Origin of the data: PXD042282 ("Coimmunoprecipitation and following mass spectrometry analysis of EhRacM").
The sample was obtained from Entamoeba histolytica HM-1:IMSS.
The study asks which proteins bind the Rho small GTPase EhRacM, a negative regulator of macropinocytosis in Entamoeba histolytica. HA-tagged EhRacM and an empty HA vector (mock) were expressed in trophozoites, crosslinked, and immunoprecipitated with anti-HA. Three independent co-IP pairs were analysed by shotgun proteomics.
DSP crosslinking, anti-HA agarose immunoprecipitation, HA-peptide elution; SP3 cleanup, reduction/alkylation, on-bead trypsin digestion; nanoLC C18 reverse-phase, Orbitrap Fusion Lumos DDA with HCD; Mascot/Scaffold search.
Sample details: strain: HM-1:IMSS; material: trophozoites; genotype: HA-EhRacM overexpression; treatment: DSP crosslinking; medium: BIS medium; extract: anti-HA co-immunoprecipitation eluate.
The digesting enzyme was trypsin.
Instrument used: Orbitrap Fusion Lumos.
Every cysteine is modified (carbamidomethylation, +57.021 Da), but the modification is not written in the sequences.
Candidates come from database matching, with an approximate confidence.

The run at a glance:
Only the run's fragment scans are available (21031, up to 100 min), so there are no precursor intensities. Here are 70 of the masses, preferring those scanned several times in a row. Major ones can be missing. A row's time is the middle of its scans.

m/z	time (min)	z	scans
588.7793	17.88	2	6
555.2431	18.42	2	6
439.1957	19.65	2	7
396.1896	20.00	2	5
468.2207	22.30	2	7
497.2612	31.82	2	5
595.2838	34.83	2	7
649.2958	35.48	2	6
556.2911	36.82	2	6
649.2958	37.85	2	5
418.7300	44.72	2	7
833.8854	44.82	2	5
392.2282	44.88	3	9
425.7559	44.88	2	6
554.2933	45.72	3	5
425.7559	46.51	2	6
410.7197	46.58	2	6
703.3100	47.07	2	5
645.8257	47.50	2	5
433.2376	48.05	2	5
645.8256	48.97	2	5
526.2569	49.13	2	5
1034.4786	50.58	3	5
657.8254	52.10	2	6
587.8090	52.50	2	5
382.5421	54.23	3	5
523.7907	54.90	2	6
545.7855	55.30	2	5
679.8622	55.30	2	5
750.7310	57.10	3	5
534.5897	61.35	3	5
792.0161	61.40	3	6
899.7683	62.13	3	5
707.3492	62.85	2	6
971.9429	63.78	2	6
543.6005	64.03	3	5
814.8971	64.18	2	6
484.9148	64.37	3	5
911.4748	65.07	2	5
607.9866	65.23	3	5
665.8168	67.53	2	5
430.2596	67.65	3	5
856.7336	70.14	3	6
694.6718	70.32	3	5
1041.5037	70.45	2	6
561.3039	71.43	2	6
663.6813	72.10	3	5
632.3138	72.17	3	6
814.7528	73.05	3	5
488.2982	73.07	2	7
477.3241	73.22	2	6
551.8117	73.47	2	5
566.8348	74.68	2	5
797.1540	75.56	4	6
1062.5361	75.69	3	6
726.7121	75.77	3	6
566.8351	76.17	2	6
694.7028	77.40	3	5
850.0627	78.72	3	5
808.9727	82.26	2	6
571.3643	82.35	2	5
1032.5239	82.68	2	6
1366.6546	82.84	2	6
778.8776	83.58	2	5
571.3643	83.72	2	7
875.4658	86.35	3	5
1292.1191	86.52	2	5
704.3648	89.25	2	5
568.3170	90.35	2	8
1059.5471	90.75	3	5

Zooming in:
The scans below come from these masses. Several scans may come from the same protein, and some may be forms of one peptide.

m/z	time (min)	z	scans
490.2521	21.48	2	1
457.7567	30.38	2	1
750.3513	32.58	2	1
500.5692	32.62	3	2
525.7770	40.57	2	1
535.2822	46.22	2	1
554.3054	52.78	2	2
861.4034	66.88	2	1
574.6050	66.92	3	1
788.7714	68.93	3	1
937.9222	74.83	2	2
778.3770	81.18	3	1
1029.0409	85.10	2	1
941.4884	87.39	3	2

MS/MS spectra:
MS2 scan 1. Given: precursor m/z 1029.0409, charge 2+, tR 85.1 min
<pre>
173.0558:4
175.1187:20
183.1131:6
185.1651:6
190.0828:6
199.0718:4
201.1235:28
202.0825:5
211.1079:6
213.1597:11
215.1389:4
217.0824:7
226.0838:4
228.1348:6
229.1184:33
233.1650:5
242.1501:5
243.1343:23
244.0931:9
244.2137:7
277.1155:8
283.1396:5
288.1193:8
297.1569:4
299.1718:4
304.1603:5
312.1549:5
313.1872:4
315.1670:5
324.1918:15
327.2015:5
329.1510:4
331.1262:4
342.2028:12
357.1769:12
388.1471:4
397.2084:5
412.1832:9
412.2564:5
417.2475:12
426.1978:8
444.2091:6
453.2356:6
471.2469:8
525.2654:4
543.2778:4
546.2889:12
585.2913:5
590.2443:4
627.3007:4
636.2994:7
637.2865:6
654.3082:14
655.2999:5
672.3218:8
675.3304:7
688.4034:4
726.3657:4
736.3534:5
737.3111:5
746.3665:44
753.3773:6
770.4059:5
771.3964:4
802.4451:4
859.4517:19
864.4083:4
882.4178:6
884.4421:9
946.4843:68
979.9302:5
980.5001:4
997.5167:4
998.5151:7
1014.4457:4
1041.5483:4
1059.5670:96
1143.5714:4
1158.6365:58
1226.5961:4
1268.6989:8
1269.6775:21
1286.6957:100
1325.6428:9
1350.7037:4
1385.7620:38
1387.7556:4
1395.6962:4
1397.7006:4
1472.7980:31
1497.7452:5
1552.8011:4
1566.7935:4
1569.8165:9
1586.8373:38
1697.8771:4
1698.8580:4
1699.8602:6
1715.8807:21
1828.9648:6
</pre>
Plausible peptides: {"EVLENSVQVLSIAEELER": 0.99}
From: Uncharacterized protein (EHI_044790, C4LT98)
Marked peaks:
175.12	y1
185.17	int. VL-CO
201.12	a2
202.08	int. NS
211.11	b2-H2O
213.16	int. VL
215.14	int. LE-CO
226.08	int. EN-H2O
228.13	int. VQ
229.12	b2
243.13	int. LE
244.09	int. EN
297.16	int. SVQ-H2O
304.16	y2
315.17	int. SVQ
324.19	b3-H2O
327.20	int. VQV
331.13	int. ENS
342.20	b3
357.18	int. LEN
417.25	y3
444.21	int. LENS
453.24	b4-H2O
471.25	b4
546.29	y4
585.29	b5
654.31	b6-H2O
655.30	b6-NH3
672.32	b6
675.33	y5
746.37	y6
753.38	b7-H2O
859.45	y7
882.42	b8-NH3
946.48	y8
980.50	b9-H2O
998.52	b9
1041.55	y9-H2O
1059.57	y9
1158.64	y10
1269.68	y11-NH3
1286.70	y11
1385.76	y12
1472.80	y13
1569.82	y14-NH3
1586.84	y14
1697.88	y15-H2O
1698.86	y15-NH3
1699.86	y15-NH3 isotope
1715.88	y15
1828.96	y16

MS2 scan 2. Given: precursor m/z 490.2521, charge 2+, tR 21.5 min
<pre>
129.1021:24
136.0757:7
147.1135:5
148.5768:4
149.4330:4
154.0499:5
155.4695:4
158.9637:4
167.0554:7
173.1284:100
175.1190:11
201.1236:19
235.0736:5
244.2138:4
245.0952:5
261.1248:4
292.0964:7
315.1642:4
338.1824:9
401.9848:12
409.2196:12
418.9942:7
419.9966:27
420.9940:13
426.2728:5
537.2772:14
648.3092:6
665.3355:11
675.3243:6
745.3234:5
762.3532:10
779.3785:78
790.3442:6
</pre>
Plausible peptides: {"TVNQQAYR": 0.99}
From: Uncharacterized protein (EHI_044790, C4LT98)
Marked peaks:
136.08	Y immonium
173.13	a2
175.12	y1
201.12	b2
315.16	b3
338.18	y2
409.22	y3
537.28	y4
648.31	y5-NH3
665.34	y5
762.35	y6-NH3
779.38	y6

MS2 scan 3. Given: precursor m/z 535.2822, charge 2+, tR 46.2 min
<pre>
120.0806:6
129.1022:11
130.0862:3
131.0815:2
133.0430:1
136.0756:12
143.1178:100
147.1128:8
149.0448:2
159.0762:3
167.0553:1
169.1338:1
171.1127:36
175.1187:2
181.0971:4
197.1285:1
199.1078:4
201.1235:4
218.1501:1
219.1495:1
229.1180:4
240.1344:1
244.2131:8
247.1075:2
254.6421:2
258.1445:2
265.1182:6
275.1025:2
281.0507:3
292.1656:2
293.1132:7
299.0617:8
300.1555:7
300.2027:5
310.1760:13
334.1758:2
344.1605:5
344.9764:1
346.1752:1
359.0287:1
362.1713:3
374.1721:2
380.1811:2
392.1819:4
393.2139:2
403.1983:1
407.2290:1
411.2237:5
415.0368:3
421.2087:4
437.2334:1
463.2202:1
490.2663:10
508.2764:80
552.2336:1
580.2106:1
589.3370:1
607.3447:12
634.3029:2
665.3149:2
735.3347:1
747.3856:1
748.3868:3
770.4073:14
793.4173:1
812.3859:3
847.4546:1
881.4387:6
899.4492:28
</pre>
Plausible peptides: {"AVEYVPTYK": 0.99}
From: V-type proton ATPase subunit (EHI_106350, C4M399)
Marked peaks:
129.10	y1-H2O
130.09	y1-NH3
136.08	Y immonium
143.12	a2
147.11	y1
169.13	int. VP-CO
171.11	b2
181.10	int. PT-H2O
197.13	int. VP
199.11	int. PT
201.12	int. VE-CO
229.12	int. VE
247.11	int. TY-H2O
254.64	y4(2+)
265.12	int. TY
275.10	int. EY-H2O
292.17	y2-H2O
293.11	int. EY
300.16	b3
310.18	y2
344.16	int. PTY-H2O
362.17	int. PTY
374.17	int. VEY-H2O
392.18	int. VEY
393.21	y3-H2O
411.22	y3
463.22	b4
490.27	y4-H2O
508.28	y4
589.34	y5-H2O
607.34	y5
770.41	y6
881.44	y7-H2O
899.45	y7

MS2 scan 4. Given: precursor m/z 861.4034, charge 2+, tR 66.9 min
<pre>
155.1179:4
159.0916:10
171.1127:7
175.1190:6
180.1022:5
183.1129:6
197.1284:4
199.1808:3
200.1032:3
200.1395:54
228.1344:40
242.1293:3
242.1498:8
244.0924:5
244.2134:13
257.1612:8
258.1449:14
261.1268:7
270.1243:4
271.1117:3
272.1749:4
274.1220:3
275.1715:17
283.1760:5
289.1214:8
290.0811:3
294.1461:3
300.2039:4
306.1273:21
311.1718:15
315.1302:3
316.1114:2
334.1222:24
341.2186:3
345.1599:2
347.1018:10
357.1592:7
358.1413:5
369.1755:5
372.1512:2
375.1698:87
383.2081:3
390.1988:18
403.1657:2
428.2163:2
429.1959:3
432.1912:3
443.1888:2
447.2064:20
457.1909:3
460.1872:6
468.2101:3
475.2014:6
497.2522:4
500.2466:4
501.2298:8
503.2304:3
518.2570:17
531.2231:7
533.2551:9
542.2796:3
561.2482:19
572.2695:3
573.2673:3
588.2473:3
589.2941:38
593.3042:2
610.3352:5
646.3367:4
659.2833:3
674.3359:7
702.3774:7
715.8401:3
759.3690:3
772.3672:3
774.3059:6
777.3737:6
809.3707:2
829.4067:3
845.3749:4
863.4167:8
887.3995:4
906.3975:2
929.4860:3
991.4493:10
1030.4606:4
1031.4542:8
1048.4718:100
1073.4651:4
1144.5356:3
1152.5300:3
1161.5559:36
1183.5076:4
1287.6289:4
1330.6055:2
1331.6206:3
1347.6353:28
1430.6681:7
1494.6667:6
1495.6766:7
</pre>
Plausible peptides: {"NIM[Oxidation]WIGECIAQDQK": 0.99}
From: V-type proton ATPase subunit (EHI_106350, C4M399)
Marked peaks:
159.09	W immonium
171.11	int. IG
200.10	int. AQ
200.14	a2
228.13	b2
244.09	int. QD
257.16	y2-H2O
258.14	y2-NH3
261.13	int. IM[Oxidation]
274.12	int. CI
275.17	y2
290.08	int. EC
306.13	int. M[Oxidation]W-CO
311.17	b3-CH4SO
315.13	int. AQD
334.12	int. M[Oxidation]W
345.16	int. CIA
347.10	int. GEC
357.16	b3-H2O
358.14	b3-NH3
372.15	int. QDQ
375.17	b3
390.20	y3
403.17	int. ECI
428.22	int. IAQD
443.19	int. AQDQ
447.21	int. IM[Oxidation]W
460.19	int. IGEC
497.25	b4-CH4SO
500.25	y4-H2O
501.23	y4-NH3
518.26	y4
533.26	a4
561.25	b4
572.27	y5-NH3
589.29	y5
610.34	b5-CH4SO
646.34	a5
674.34	b5
702.38	y6
829.41	parent-CH4SO(2+)
845.37	y7-NH3
991.45	y8
1030.46	y9-H2O
1031.45	y9-NH3
1048.47	y9
1144.54	y10-NH3
1161.56	y10
1330.61	y11-NH3
1347.64	y11
1430.67	y12-CH4SO
1494.67	y12
1495.68	y12 isotope

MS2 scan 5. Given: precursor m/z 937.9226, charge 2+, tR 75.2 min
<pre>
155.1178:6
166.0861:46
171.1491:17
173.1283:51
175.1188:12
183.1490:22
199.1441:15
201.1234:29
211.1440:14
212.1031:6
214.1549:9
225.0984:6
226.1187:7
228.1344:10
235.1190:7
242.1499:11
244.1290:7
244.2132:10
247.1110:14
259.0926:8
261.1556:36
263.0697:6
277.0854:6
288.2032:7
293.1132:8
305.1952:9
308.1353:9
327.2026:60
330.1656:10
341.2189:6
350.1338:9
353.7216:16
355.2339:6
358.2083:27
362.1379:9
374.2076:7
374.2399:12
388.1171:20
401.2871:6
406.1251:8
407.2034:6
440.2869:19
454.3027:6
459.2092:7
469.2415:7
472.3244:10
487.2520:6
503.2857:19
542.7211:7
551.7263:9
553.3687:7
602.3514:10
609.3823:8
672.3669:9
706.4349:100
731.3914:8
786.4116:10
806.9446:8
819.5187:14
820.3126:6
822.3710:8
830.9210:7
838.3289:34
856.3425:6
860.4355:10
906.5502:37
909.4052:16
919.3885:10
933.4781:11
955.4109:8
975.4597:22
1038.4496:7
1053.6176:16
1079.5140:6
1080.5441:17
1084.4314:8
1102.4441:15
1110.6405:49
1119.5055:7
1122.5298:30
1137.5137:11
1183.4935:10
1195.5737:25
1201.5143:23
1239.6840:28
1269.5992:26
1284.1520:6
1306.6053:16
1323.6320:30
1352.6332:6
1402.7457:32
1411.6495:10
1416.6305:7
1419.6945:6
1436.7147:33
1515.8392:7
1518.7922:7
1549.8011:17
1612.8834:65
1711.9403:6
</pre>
Plausible peptides: {"SLEEM[Oxidation]FFDEEVEINK": 0.99}
From: V-type proton ATPase subunit (EHI_106350, C4M399)
Marked peaks:
173.13	a2
201.12	b2
244.13	y2-NH3
261.16	y2
330.17	b3
374.24	y3
459.21	b4
503.29	y4
602.35	y5
731.39	y6
860.44	y7
975.46	y8
1122.53	y9
1269.60	y10
1352.63	y11-CH4SO
1416.63	y11
Likely also present: VVQLLQDFFNGKEPNK, 2+, precursor 938.50. Ions: b2 199.14, b3 327.20, y3 358.21, b4 440.29, y4 487.25, b5 553.37, y6 672.37, y7 786.41, y8 933.48, y9 1080.54, y10 1195.57, y11 1323.63, y12 1436.71, b13 1518.79, y13 1549.80

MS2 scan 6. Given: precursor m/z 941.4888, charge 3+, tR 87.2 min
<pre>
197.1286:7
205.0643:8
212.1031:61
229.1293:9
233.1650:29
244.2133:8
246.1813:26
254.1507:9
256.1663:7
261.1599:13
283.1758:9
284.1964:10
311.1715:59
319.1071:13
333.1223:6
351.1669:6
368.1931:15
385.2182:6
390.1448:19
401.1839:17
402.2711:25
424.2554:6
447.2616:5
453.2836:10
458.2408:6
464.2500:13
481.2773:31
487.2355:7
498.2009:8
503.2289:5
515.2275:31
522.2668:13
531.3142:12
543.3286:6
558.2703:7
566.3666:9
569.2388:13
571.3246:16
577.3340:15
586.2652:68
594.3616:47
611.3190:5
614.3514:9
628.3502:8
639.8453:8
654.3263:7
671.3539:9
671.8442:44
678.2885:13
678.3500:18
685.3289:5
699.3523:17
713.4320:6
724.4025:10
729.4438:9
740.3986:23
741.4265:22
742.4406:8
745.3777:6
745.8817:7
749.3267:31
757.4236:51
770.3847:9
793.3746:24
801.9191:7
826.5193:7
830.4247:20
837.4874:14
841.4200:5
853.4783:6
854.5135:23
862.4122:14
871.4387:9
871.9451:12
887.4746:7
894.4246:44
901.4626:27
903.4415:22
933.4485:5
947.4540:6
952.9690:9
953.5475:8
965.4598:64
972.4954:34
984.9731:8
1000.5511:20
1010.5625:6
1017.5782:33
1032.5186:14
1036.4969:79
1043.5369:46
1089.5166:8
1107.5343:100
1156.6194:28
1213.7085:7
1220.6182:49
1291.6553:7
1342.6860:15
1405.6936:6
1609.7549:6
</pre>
Plausible peptides: {"LFPNVGLLYPVGM[Oxidation]NALAAATDM[Oxidation]EGVVK": 0.99}
From: V-type proton ATPase subunit (EHI_106350, C4M399)
Marked peaks:
233.17	a2
246.18	y2
254.15	int. PVG
256.17	int. ALA
261.16	b2
284.20	int. GLL
311.17	int. PNV
319.11	int. GM[Oxidation]N
333.12	int. M[Oxidation]NA
368.19	int. PNVG
390.14	int. GM[Oxidation]NA
401.18	int. PVGM[Oxidation]
402.27	y4
447.26	int. GLLY
458.24	int. FPNV
481.28	int. PNVGL
515.23	int. PVGM[Oxidation]N
531.31	y5
543.33	a5
571.32	b5
586.27	int. PVGM[Oxidation]NA
594.36	int. PNVGLL
611.32	b6-NH3
614.35	y6-CH4SO
628.35	b6
678.35	y6
713.43	a7
724.40	b7-NH3
741.43	b7
793.37	y7
826.52	a8
830.42	y8-CH4SO
837.49	b8-NH3
854.51	b8
871.44	y18-CH4SO(2+)
871.95	y18-CH4SO(2+) isotope
894.42	y8
901.46	y9-CH4SO
903.44	y18(2+)
947.45	y9-H2O
952.97	y19-CH4SO(2+)
965.46	y9
972.50	y10-CH4SO
984.97	y19(2+)
1000.55	b9-NH3
1017.58	b9
1032.52	y20-H2O(2+)
1036.50	y10
1043.54	y11-CH4SO
1089.52	y11-H2O
1107.53	y11
1156.62	y12-CH4SO
1213.71	b11
1220.62	y12
1291.66	y13
1405.69	y14
1609.75	y16

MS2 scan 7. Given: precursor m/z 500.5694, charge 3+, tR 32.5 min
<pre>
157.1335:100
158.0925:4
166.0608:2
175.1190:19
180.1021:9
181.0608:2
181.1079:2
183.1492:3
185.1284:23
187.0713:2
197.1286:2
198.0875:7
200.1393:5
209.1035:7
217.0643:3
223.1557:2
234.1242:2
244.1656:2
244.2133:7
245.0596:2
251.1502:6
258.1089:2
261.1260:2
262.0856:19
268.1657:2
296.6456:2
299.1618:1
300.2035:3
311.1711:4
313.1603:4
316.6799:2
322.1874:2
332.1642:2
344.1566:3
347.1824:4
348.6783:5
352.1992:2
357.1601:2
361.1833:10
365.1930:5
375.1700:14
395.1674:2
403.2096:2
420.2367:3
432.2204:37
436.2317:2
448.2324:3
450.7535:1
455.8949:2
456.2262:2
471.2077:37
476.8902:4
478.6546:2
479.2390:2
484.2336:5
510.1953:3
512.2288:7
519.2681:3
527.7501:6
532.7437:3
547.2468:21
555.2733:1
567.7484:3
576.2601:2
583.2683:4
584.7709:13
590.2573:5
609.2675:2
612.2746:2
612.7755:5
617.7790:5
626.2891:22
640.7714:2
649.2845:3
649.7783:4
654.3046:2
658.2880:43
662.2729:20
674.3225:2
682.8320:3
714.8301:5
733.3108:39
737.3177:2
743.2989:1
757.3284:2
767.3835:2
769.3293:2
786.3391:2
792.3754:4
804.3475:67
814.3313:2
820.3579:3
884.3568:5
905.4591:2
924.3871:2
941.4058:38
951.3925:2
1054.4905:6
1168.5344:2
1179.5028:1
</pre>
Plausible peptides: {"ALM[Oxidation]NLHAADDAGER": 0.99}
From: V-type proton ATPase subunit (EHI_106350, C4M399)
Marked peaks:
157.13	a2
158.09	y1-NH3
175.12	y1
181.11	int. HA-CO
185.13	b2
187.07	int. AD
209.10	int. HA
223.16	int. LH-CO
251.15	int. LH
258.11	int. AAD
261.13	int. LM[Oxidation]
262.09	int. M[Oxidation]N
268.17	b3-CH4SO
322.19	int. LHA
332.16	b3
344.16	y3-NH3
348.68	b6(2+)
361.18	y3
365.19	int. NLH
375.17	int. LM[Oxidation]N
395.17	int. HAAD
432.22	y4
436.23	int. NLHA
471.21	y9(2+)
476.89	y13(3+)
479.24	parent-CH4SO(3+)
512.23	int. M[Oxidation]NLH
527.75	y10(2+)
547.25	y5
576.26	y11-NH3(2+)
584.77	y11(2+)
590.26	b12-NH3(2+)
626.29	y12-CH4SO(2+)
649.28	y12-H2O(2+)
649.78	y12-NH3(2+)
658.29	y12(2+)
662.27	y6
682.83	y13-CH4SO(2+)
714.83	y13(2+)
733.31	y7
767.38	b7
786.34	y8-H2O
804.35	y8
924.39	y9-NH3
941.41	y9
1054.49	y10
1168.53	y11
1179.50	b12-NH3

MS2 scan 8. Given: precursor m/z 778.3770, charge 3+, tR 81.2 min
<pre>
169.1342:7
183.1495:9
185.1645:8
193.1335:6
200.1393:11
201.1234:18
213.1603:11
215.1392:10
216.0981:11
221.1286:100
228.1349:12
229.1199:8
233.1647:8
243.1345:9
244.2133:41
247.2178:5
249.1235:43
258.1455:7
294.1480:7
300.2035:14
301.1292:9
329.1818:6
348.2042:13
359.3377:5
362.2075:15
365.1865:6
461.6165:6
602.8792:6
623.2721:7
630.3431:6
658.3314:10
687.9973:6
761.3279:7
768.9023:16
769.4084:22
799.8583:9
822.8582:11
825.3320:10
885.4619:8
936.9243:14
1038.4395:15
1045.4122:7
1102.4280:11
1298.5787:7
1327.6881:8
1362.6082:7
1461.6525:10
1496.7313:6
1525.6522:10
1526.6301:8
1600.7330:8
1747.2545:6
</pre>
Plausible peptides: {"TFIVPIHYFLGGYSDEEAM[Oxidation]K": 0.99}
From: Wntless-like transmembrane domain-containing protein (EHI_039820, C4MA86)
Marked peaks:
221.13	a2
228.13	int. LGG
249.12	b2
294.15	y2
348.20	int. PIH
362.21	b3
365.19	y3
623.27	y5
658.33	int. PIHYF
761.33	y7-CH4SO
822.86	y14-H2O(2+)
825.33	y7
936.92	y16(2+)
1038.44	y10-CH4SO
1045.41	y9
1102.43	y10
1362.61	y12
1461.65	y13-CH4SO
1525.65	y13

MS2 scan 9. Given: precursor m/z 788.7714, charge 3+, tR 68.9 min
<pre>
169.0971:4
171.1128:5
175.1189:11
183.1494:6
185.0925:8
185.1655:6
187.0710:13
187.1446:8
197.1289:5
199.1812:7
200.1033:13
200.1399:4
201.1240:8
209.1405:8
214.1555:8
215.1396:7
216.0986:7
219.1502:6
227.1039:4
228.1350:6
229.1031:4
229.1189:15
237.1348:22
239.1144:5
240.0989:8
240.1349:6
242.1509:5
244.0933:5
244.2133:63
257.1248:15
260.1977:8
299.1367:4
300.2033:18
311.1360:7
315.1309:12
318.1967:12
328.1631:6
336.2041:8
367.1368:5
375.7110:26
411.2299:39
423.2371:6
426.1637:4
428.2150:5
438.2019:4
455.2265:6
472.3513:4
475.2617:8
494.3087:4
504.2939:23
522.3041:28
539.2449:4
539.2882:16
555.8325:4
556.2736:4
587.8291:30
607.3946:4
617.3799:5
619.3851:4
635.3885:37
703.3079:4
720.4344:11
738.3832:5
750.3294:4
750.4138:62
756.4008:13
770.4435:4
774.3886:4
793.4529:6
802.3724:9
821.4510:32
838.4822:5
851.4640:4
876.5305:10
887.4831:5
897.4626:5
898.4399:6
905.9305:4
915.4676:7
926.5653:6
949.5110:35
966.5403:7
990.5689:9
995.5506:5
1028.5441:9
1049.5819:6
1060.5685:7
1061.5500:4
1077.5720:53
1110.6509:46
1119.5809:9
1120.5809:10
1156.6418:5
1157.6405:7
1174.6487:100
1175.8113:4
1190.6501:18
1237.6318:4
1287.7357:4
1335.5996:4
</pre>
Plausible peptides: {"HVVSVIDAQQIPSNGVTM[Oxidation]VLIK": 0.99}
From: Nuclear transport factor 2 (EHI_182470, C4LVA2)
Marked peaks:
185.09	int. PS
187.07	int. DA
187.14	y3(2+)
200.10	int. AQ
201.12	int. VT
209.14	a2
214.16	int. QI-CO
229.12	int. ID
237.13	b2
242.15	int. QI
257.12	int. QQ
260.20	y2
299.14	int. PSN
315.13	int. DAQ
318.20	b6(2+)
328.16	int. AQQ
336.20	b3
375.71	b7(2+)
411.23	b8(2+)
423.24	b4
428.22	int. IDAQ
455.23	int. PSNGV
472.35	y4
475.26	b9(2+)
494.31	a5
504.29	b5-H2O
522.30	b5
539.29	b10(2+)
555.83	y11-CH4SO(2+)
556.27	int. PSNGVT
587.83	y11(2+)
607.39	a6
617.38	b6-H2O
619.39	y5
635.39	b6
720.43	y6
750.41	b7
793.45	a8
821.45	b8
876.53	y8
926.57	y9-CH4SO
949.51	b9
990.57	y9
1049.58	a10
1060.57	y10-NH3
1077.57	b10
1110.65	y11-CH4SO
1156.64	y11-H2O
1157.64	y11-H2O isotope
1174.65	y11
1190.65	b11
1287.74	y12

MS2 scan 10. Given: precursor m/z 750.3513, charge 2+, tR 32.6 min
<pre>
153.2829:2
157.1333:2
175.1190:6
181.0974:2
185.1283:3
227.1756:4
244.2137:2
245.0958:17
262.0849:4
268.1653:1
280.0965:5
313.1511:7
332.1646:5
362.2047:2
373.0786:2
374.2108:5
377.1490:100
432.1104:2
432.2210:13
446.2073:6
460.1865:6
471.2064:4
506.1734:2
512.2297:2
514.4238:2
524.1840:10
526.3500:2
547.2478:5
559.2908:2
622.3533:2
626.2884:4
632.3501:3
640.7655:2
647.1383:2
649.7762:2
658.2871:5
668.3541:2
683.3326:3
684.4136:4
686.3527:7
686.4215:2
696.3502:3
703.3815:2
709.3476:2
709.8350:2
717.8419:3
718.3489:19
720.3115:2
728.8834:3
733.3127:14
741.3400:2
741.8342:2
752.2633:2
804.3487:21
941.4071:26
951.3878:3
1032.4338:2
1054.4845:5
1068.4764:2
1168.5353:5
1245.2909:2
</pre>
The same neutral mass as scan 7, at another charge and at about the same time. The peaks in common include scan 7's y5, y7, y8, y9, y9(2+), y10, y11 and y12(2+).
Plausible peptides: {"ALM[Oxidation]NLHAADDAGER": 0.99}
From: V-type proton ATPase subunit (EHI_106350, C4M399)
Marked peaks:
157.13	a2
175.12	y1
185.13	b2
268.17	b3-CH4SO
332.16	b3
432.22	y4
446.21	b4
471.21	y9(2+)
512.23	int. M[Oxidation]NLH
547.25	y5
559.29	b5
626.29	y12-CH4SO(2+)
632.35	b6-CH4SO
649.78	y12-NH3(2+)
658.29	y12(2+)
668.35	a6
696.35	b6
718.35	parent-CH4SO(2+)
733.31	y7
741.34	parent-H2O(2+)
741.83	parent-NH3(2+)
804.35	y8
941.41	y9
1054.48	y10
1068.48	b10
1168.54	y11

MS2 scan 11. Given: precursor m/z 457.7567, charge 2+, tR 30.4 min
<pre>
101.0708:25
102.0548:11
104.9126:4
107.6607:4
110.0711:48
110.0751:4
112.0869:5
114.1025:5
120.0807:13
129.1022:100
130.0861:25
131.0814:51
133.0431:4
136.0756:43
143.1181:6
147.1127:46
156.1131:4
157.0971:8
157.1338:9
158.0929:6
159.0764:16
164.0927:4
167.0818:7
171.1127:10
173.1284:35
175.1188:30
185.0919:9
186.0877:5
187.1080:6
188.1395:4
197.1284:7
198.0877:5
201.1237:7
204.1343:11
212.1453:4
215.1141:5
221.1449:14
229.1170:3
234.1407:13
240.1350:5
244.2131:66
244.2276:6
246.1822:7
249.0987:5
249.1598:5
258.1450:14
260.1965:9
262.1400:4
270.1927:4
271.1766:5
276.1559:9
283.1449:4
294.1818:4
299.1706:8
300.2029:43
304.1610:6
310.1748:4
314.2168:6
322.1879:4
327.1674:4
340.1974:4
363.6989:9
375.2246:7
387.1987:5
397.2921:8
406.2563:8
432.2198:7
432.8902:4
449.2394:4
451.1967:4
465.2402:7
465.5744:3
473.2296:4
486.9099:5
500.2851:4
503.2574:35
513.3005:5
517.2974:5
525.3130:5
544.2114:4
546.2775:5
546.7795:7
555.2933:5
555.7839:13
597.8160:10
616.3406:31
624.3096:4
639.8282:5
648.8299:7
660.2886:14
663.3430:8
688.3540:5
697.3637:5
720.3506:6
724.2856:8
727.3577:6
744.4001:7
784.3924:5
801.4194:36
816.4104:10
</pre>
Plausible peptides: {"LGQLAQER": 0.99}
From: Guanine deaminase (EHI_151430, C4LSI5)
Marked peaks:
101.07	Q immonium
102.05	E immonium
112.09	R-NH3 immonium
143.12	a2
158.09	y1-NH3
171.11	b2
175.12	y1
271.18	a3
299.17	b3
304.16	y2
363.70	y6-H2O(2+)
432.22	y3
449.24	parent-NH3(2+)
503.26	y4
616.34	y5
744.40	y6
784.39	y7-NH3
801.42	y7

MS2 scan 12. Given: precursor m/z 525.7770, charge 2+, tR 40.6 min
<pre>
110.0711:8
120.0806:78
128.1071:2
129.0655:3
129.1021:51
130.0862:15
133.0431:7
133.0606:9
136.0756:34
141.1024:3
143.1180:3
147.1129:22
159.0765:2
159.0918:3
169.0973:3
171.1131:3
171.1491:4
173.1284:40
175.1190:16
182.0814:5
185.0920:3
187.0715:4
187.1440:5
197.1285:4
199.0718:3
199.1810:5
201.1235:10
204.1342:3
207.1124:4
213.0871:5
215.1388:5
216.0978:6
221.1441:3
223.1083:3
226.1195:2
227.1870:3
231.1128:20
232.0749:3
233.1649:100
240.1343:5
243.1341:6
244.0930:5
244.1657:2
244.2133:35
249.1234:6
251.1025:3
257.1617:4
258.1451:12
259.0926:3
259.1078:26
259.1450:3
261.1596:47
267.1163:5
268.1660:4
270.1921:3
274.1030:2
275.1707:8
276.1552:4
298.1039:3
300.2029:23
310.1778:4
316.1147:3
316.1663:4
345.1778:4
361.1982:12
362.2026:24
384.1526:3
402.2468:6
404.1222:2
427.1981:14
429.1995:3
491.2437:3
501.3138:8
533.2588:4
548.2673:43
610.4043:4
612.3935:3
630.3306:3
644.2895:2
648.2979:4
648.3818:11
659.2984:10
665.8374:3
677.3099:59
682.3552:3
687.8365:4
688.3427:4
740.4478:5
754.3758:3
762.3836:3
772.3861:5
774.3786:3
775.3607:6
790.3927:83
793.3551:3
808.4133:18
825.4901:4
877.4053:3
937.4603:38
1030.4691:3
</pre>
Plausible peptides: {"IFIEGESQK": 0.99}
From: Uncharacterized protein (EHI_044790, C4LT98)
Marked peaks:
120.08	F immonium
129.10	y1-H2O
130.09	y1-NH3
147.11	y1
159.08	int. EG-CO
187.07	int. EG
215.14	int. IE-CO
216.10	int. SQ
233.16	a2
243.13	int. IE
257.16	y2-H2O
258.15	y2-NH3
261.16	b2
274.10	int. GES
275.17	y2
298.10	int. EGE-H2O
316.11	int. EGE
345.18	y3-NH3
362.20	y3
429.20	int. IEGE
491.24	y4
548.27	y5
659.30	y6-H2O
677.31	y6
772.39	y7-H2O
790.39	y7
937.46	y8

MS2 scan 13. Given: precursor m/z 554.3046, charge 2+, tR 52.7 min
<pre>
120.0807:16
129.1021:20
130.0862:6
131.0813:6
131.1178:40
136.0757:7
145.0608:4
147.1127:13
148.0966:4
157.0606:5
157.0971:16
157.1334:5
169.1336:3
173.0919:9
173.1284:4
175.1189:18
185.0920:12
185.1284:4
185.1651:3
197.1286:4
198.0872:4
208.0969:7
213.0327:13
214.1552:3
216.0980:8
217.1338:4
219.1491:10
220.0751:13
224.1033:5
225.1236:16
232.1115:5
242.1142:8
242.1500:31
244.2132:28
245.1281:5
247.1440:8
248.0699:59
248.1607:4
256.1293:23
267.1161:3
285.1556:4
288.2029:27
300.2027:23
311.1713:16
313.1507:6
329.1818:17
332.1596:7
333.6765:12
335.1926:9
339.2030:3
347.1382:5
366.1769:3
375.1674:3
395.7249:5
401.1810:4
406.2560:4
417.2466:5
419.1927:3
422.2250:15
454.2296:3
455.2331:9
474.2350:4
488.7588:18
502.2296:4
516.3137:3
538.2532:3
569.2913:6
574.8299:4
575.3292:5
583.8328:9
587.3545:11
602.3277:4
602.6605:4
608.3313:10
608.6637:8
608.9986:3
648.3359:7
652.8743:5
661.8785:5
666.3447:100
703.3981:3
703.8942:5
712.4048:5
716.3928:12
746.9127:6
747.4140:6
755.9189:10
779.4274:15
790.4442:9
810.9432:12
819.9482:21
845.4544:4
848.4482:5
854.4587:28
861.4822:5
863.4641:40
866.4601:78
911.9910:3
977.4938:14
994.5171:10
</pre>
Plausible peptides: {"IQSLPFSSTK": 0.99}
From: Nuclear transport factor 2 (EHI_182470, C4LVA2)
Marked peaks:
120.08	F immonium
129.10	y1-H2O
130.09	y1-NH3
147.11	y1
214.16	a2
225.12	b2-NH3
242.15	b2
248.16	y2
311.17	b3-H2O
329.18	b3
332.16	int. PFS
333.68	y6(2+)
335.19	y3
419.19	int. PFSS
422.23	y4
488.76	y9-H2O(2+)
569.29	y5
648.34	y6-H2O
666.34	y6
779.43	y7
848.45	y8-H2O
866.46	y8
977.49	y9-NH3
994.52	y9

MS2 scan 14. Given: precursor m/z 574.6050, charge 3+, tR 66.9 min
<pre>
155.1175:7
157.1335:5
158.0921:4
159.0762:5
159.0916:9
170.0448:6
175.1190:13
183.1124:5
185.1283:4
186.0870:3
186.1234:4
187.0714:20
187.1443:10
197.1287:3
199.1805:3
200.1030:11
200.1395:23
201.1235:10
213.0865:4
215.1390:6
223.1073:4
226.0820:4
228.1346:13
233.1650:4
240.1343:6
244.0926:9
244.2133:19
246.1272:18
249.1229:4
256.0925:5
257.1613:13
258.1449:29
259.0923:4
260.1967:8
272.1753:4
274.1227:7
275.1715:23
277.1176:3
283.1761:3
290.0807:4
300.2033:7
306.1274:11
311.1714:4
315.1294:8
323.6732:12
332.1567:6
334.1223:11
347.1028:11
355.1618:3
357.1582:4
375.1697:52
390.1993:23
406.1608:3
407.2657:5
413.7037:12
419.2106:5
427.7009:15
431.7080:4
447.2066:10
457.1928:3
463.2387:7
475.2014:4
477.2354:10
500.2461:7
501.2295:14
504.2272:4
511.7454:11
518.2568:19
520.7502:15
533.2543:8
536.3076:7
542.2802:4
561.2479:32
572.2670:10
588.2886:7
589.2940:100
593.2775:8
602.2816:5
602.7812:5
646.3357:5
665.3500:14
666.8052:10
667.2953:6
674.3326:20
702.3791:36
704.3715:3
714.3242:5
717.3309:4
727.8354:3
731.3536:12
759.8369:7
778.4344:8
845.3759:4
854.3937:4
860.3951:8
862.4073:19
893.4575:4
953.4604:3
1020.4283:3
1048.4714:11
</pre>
The same neutral mass as scan 4, at another charge and at about the same time. The peaks in common include that scan's b4, b5, y2, y3, y4, y5, y6 and y9.
Plausible peptides: {"NIM[Oxidation]WIGECIAQDQK": 0.99}
From: V-type proton ATPase subunit (EHI_106350, C4M399)
Marked peaks:
157.13	int. IA-CO
159.08	int. GE-CO
159.09	W immonium
185.13	int. IA
187.07	int. GE
200.10	int. AQ
200.14	a2
228.13	b2
244.09	int. QD
246.13	int. CI-CO
257.16	y2-H2O
258.14	y2-NH3
274.12	int. CI
275.17	y2
290.08	int. EC
306.13	int. M[Oxidation]W-CO
311.17	b3-CH4SO
315.13	int. AQD
334.12	int. M[Oxidation]W
347.10	int. GEC
357.16	b3-H2O
375.17	b3
390.20	y3
431.71	y7(2+)
447.21	int. IM[Oxidation]W
500.25	y4-H2O
501.23	y4-NH3
504.23	int. M[Oxidation]WIG
518.26	y4
533.25	a4
561.25	b4
572.27	y5-NH3
589.29	y5
646.34	a5
674.33	b5
702.38	y6
714.32	b6-NH3
731.35	b6
845.38	y7-NH3
860.40	b7
862.41	y7
1020.43	b8
1048.47	y9

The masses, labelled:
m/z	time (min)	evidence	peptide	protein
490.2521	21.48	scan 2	TVNQQAYR	Uncharacterized protein (C4LT98)
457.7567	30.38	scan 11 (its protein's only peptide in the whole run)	LGQLAQER	Guanine deaminase (C4LSI5) (rests on one peptide)
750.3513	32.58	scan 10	ALM[Oxidation]NLHAADDAGER	V-type proton ATPase subunit (C4M399)
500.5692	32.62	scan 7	ALM[Oxidation]NLHAADDAGER	V-type proton ATPase subunit (C4M399)
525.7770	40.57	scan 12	IFIEGESQK	Uncharacterized protein (C4LT98)
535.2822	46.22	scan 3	AVEYVPTYK	V-type proton ATPase subunit (C4M399)
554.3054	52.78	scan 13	IQSLPFSSTK	Nuclear transport factor 2 (C4LVA2)
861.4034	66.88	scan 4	NIM[Oxidation]WIGECIAQDQK	V-type proton ATPase subunit (C4M399)
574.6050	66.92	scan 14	NIM[Oxidation]WIGECIAQDQK	V-type proton ATPase subunit (C4M399)
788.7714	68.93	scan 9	HVVSVIDAQQIPSNGVTM[Oxidation]VLIK	Nuclear transport factor 2 (C4LVA2)
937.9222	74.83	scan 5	SLEEM[Oxidation]FFDEEVEINK	V-type proton ATPase subunit (C4M399)
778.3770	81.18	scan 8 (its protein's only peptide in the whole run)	TFIVPIHYFLGGYSDEEAM[Oxidation]K	Wntless-like transmembrane domain-containing protein (C4MA86) (rests on one peptide)
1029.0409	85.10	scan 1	EVLENSVQVLSIAEELER	Uncharacterized protein (C4LT98)
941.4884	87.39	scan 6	LFPNVGLLYPVGM[Oxidation]NALAAATDM[Oxidation]EGVVK	V-type proton ATPase subunit (C4M399)

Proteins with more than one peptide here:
- Scans 1, 2 and 12: 3 peptides of Uncharacterized protein (EHI_044790, C4LT98). These scans cover residues 82-90, 108-125 and 234-241 of its 293 residues.
- Scans 3, 4, 5, 6, 7, 10 and 14: 5 peptides of V-type proton ATPase subunit (EHI_106350, C4M399). These scans cover residues 239-303 and 328-341 of its 352 residues.
- Scans 9 and 13: 2 peptides of Nuclear transport factor 2 (EHI_182470, C4LVA2). These scans cover residues 55-86 of its 126 residues.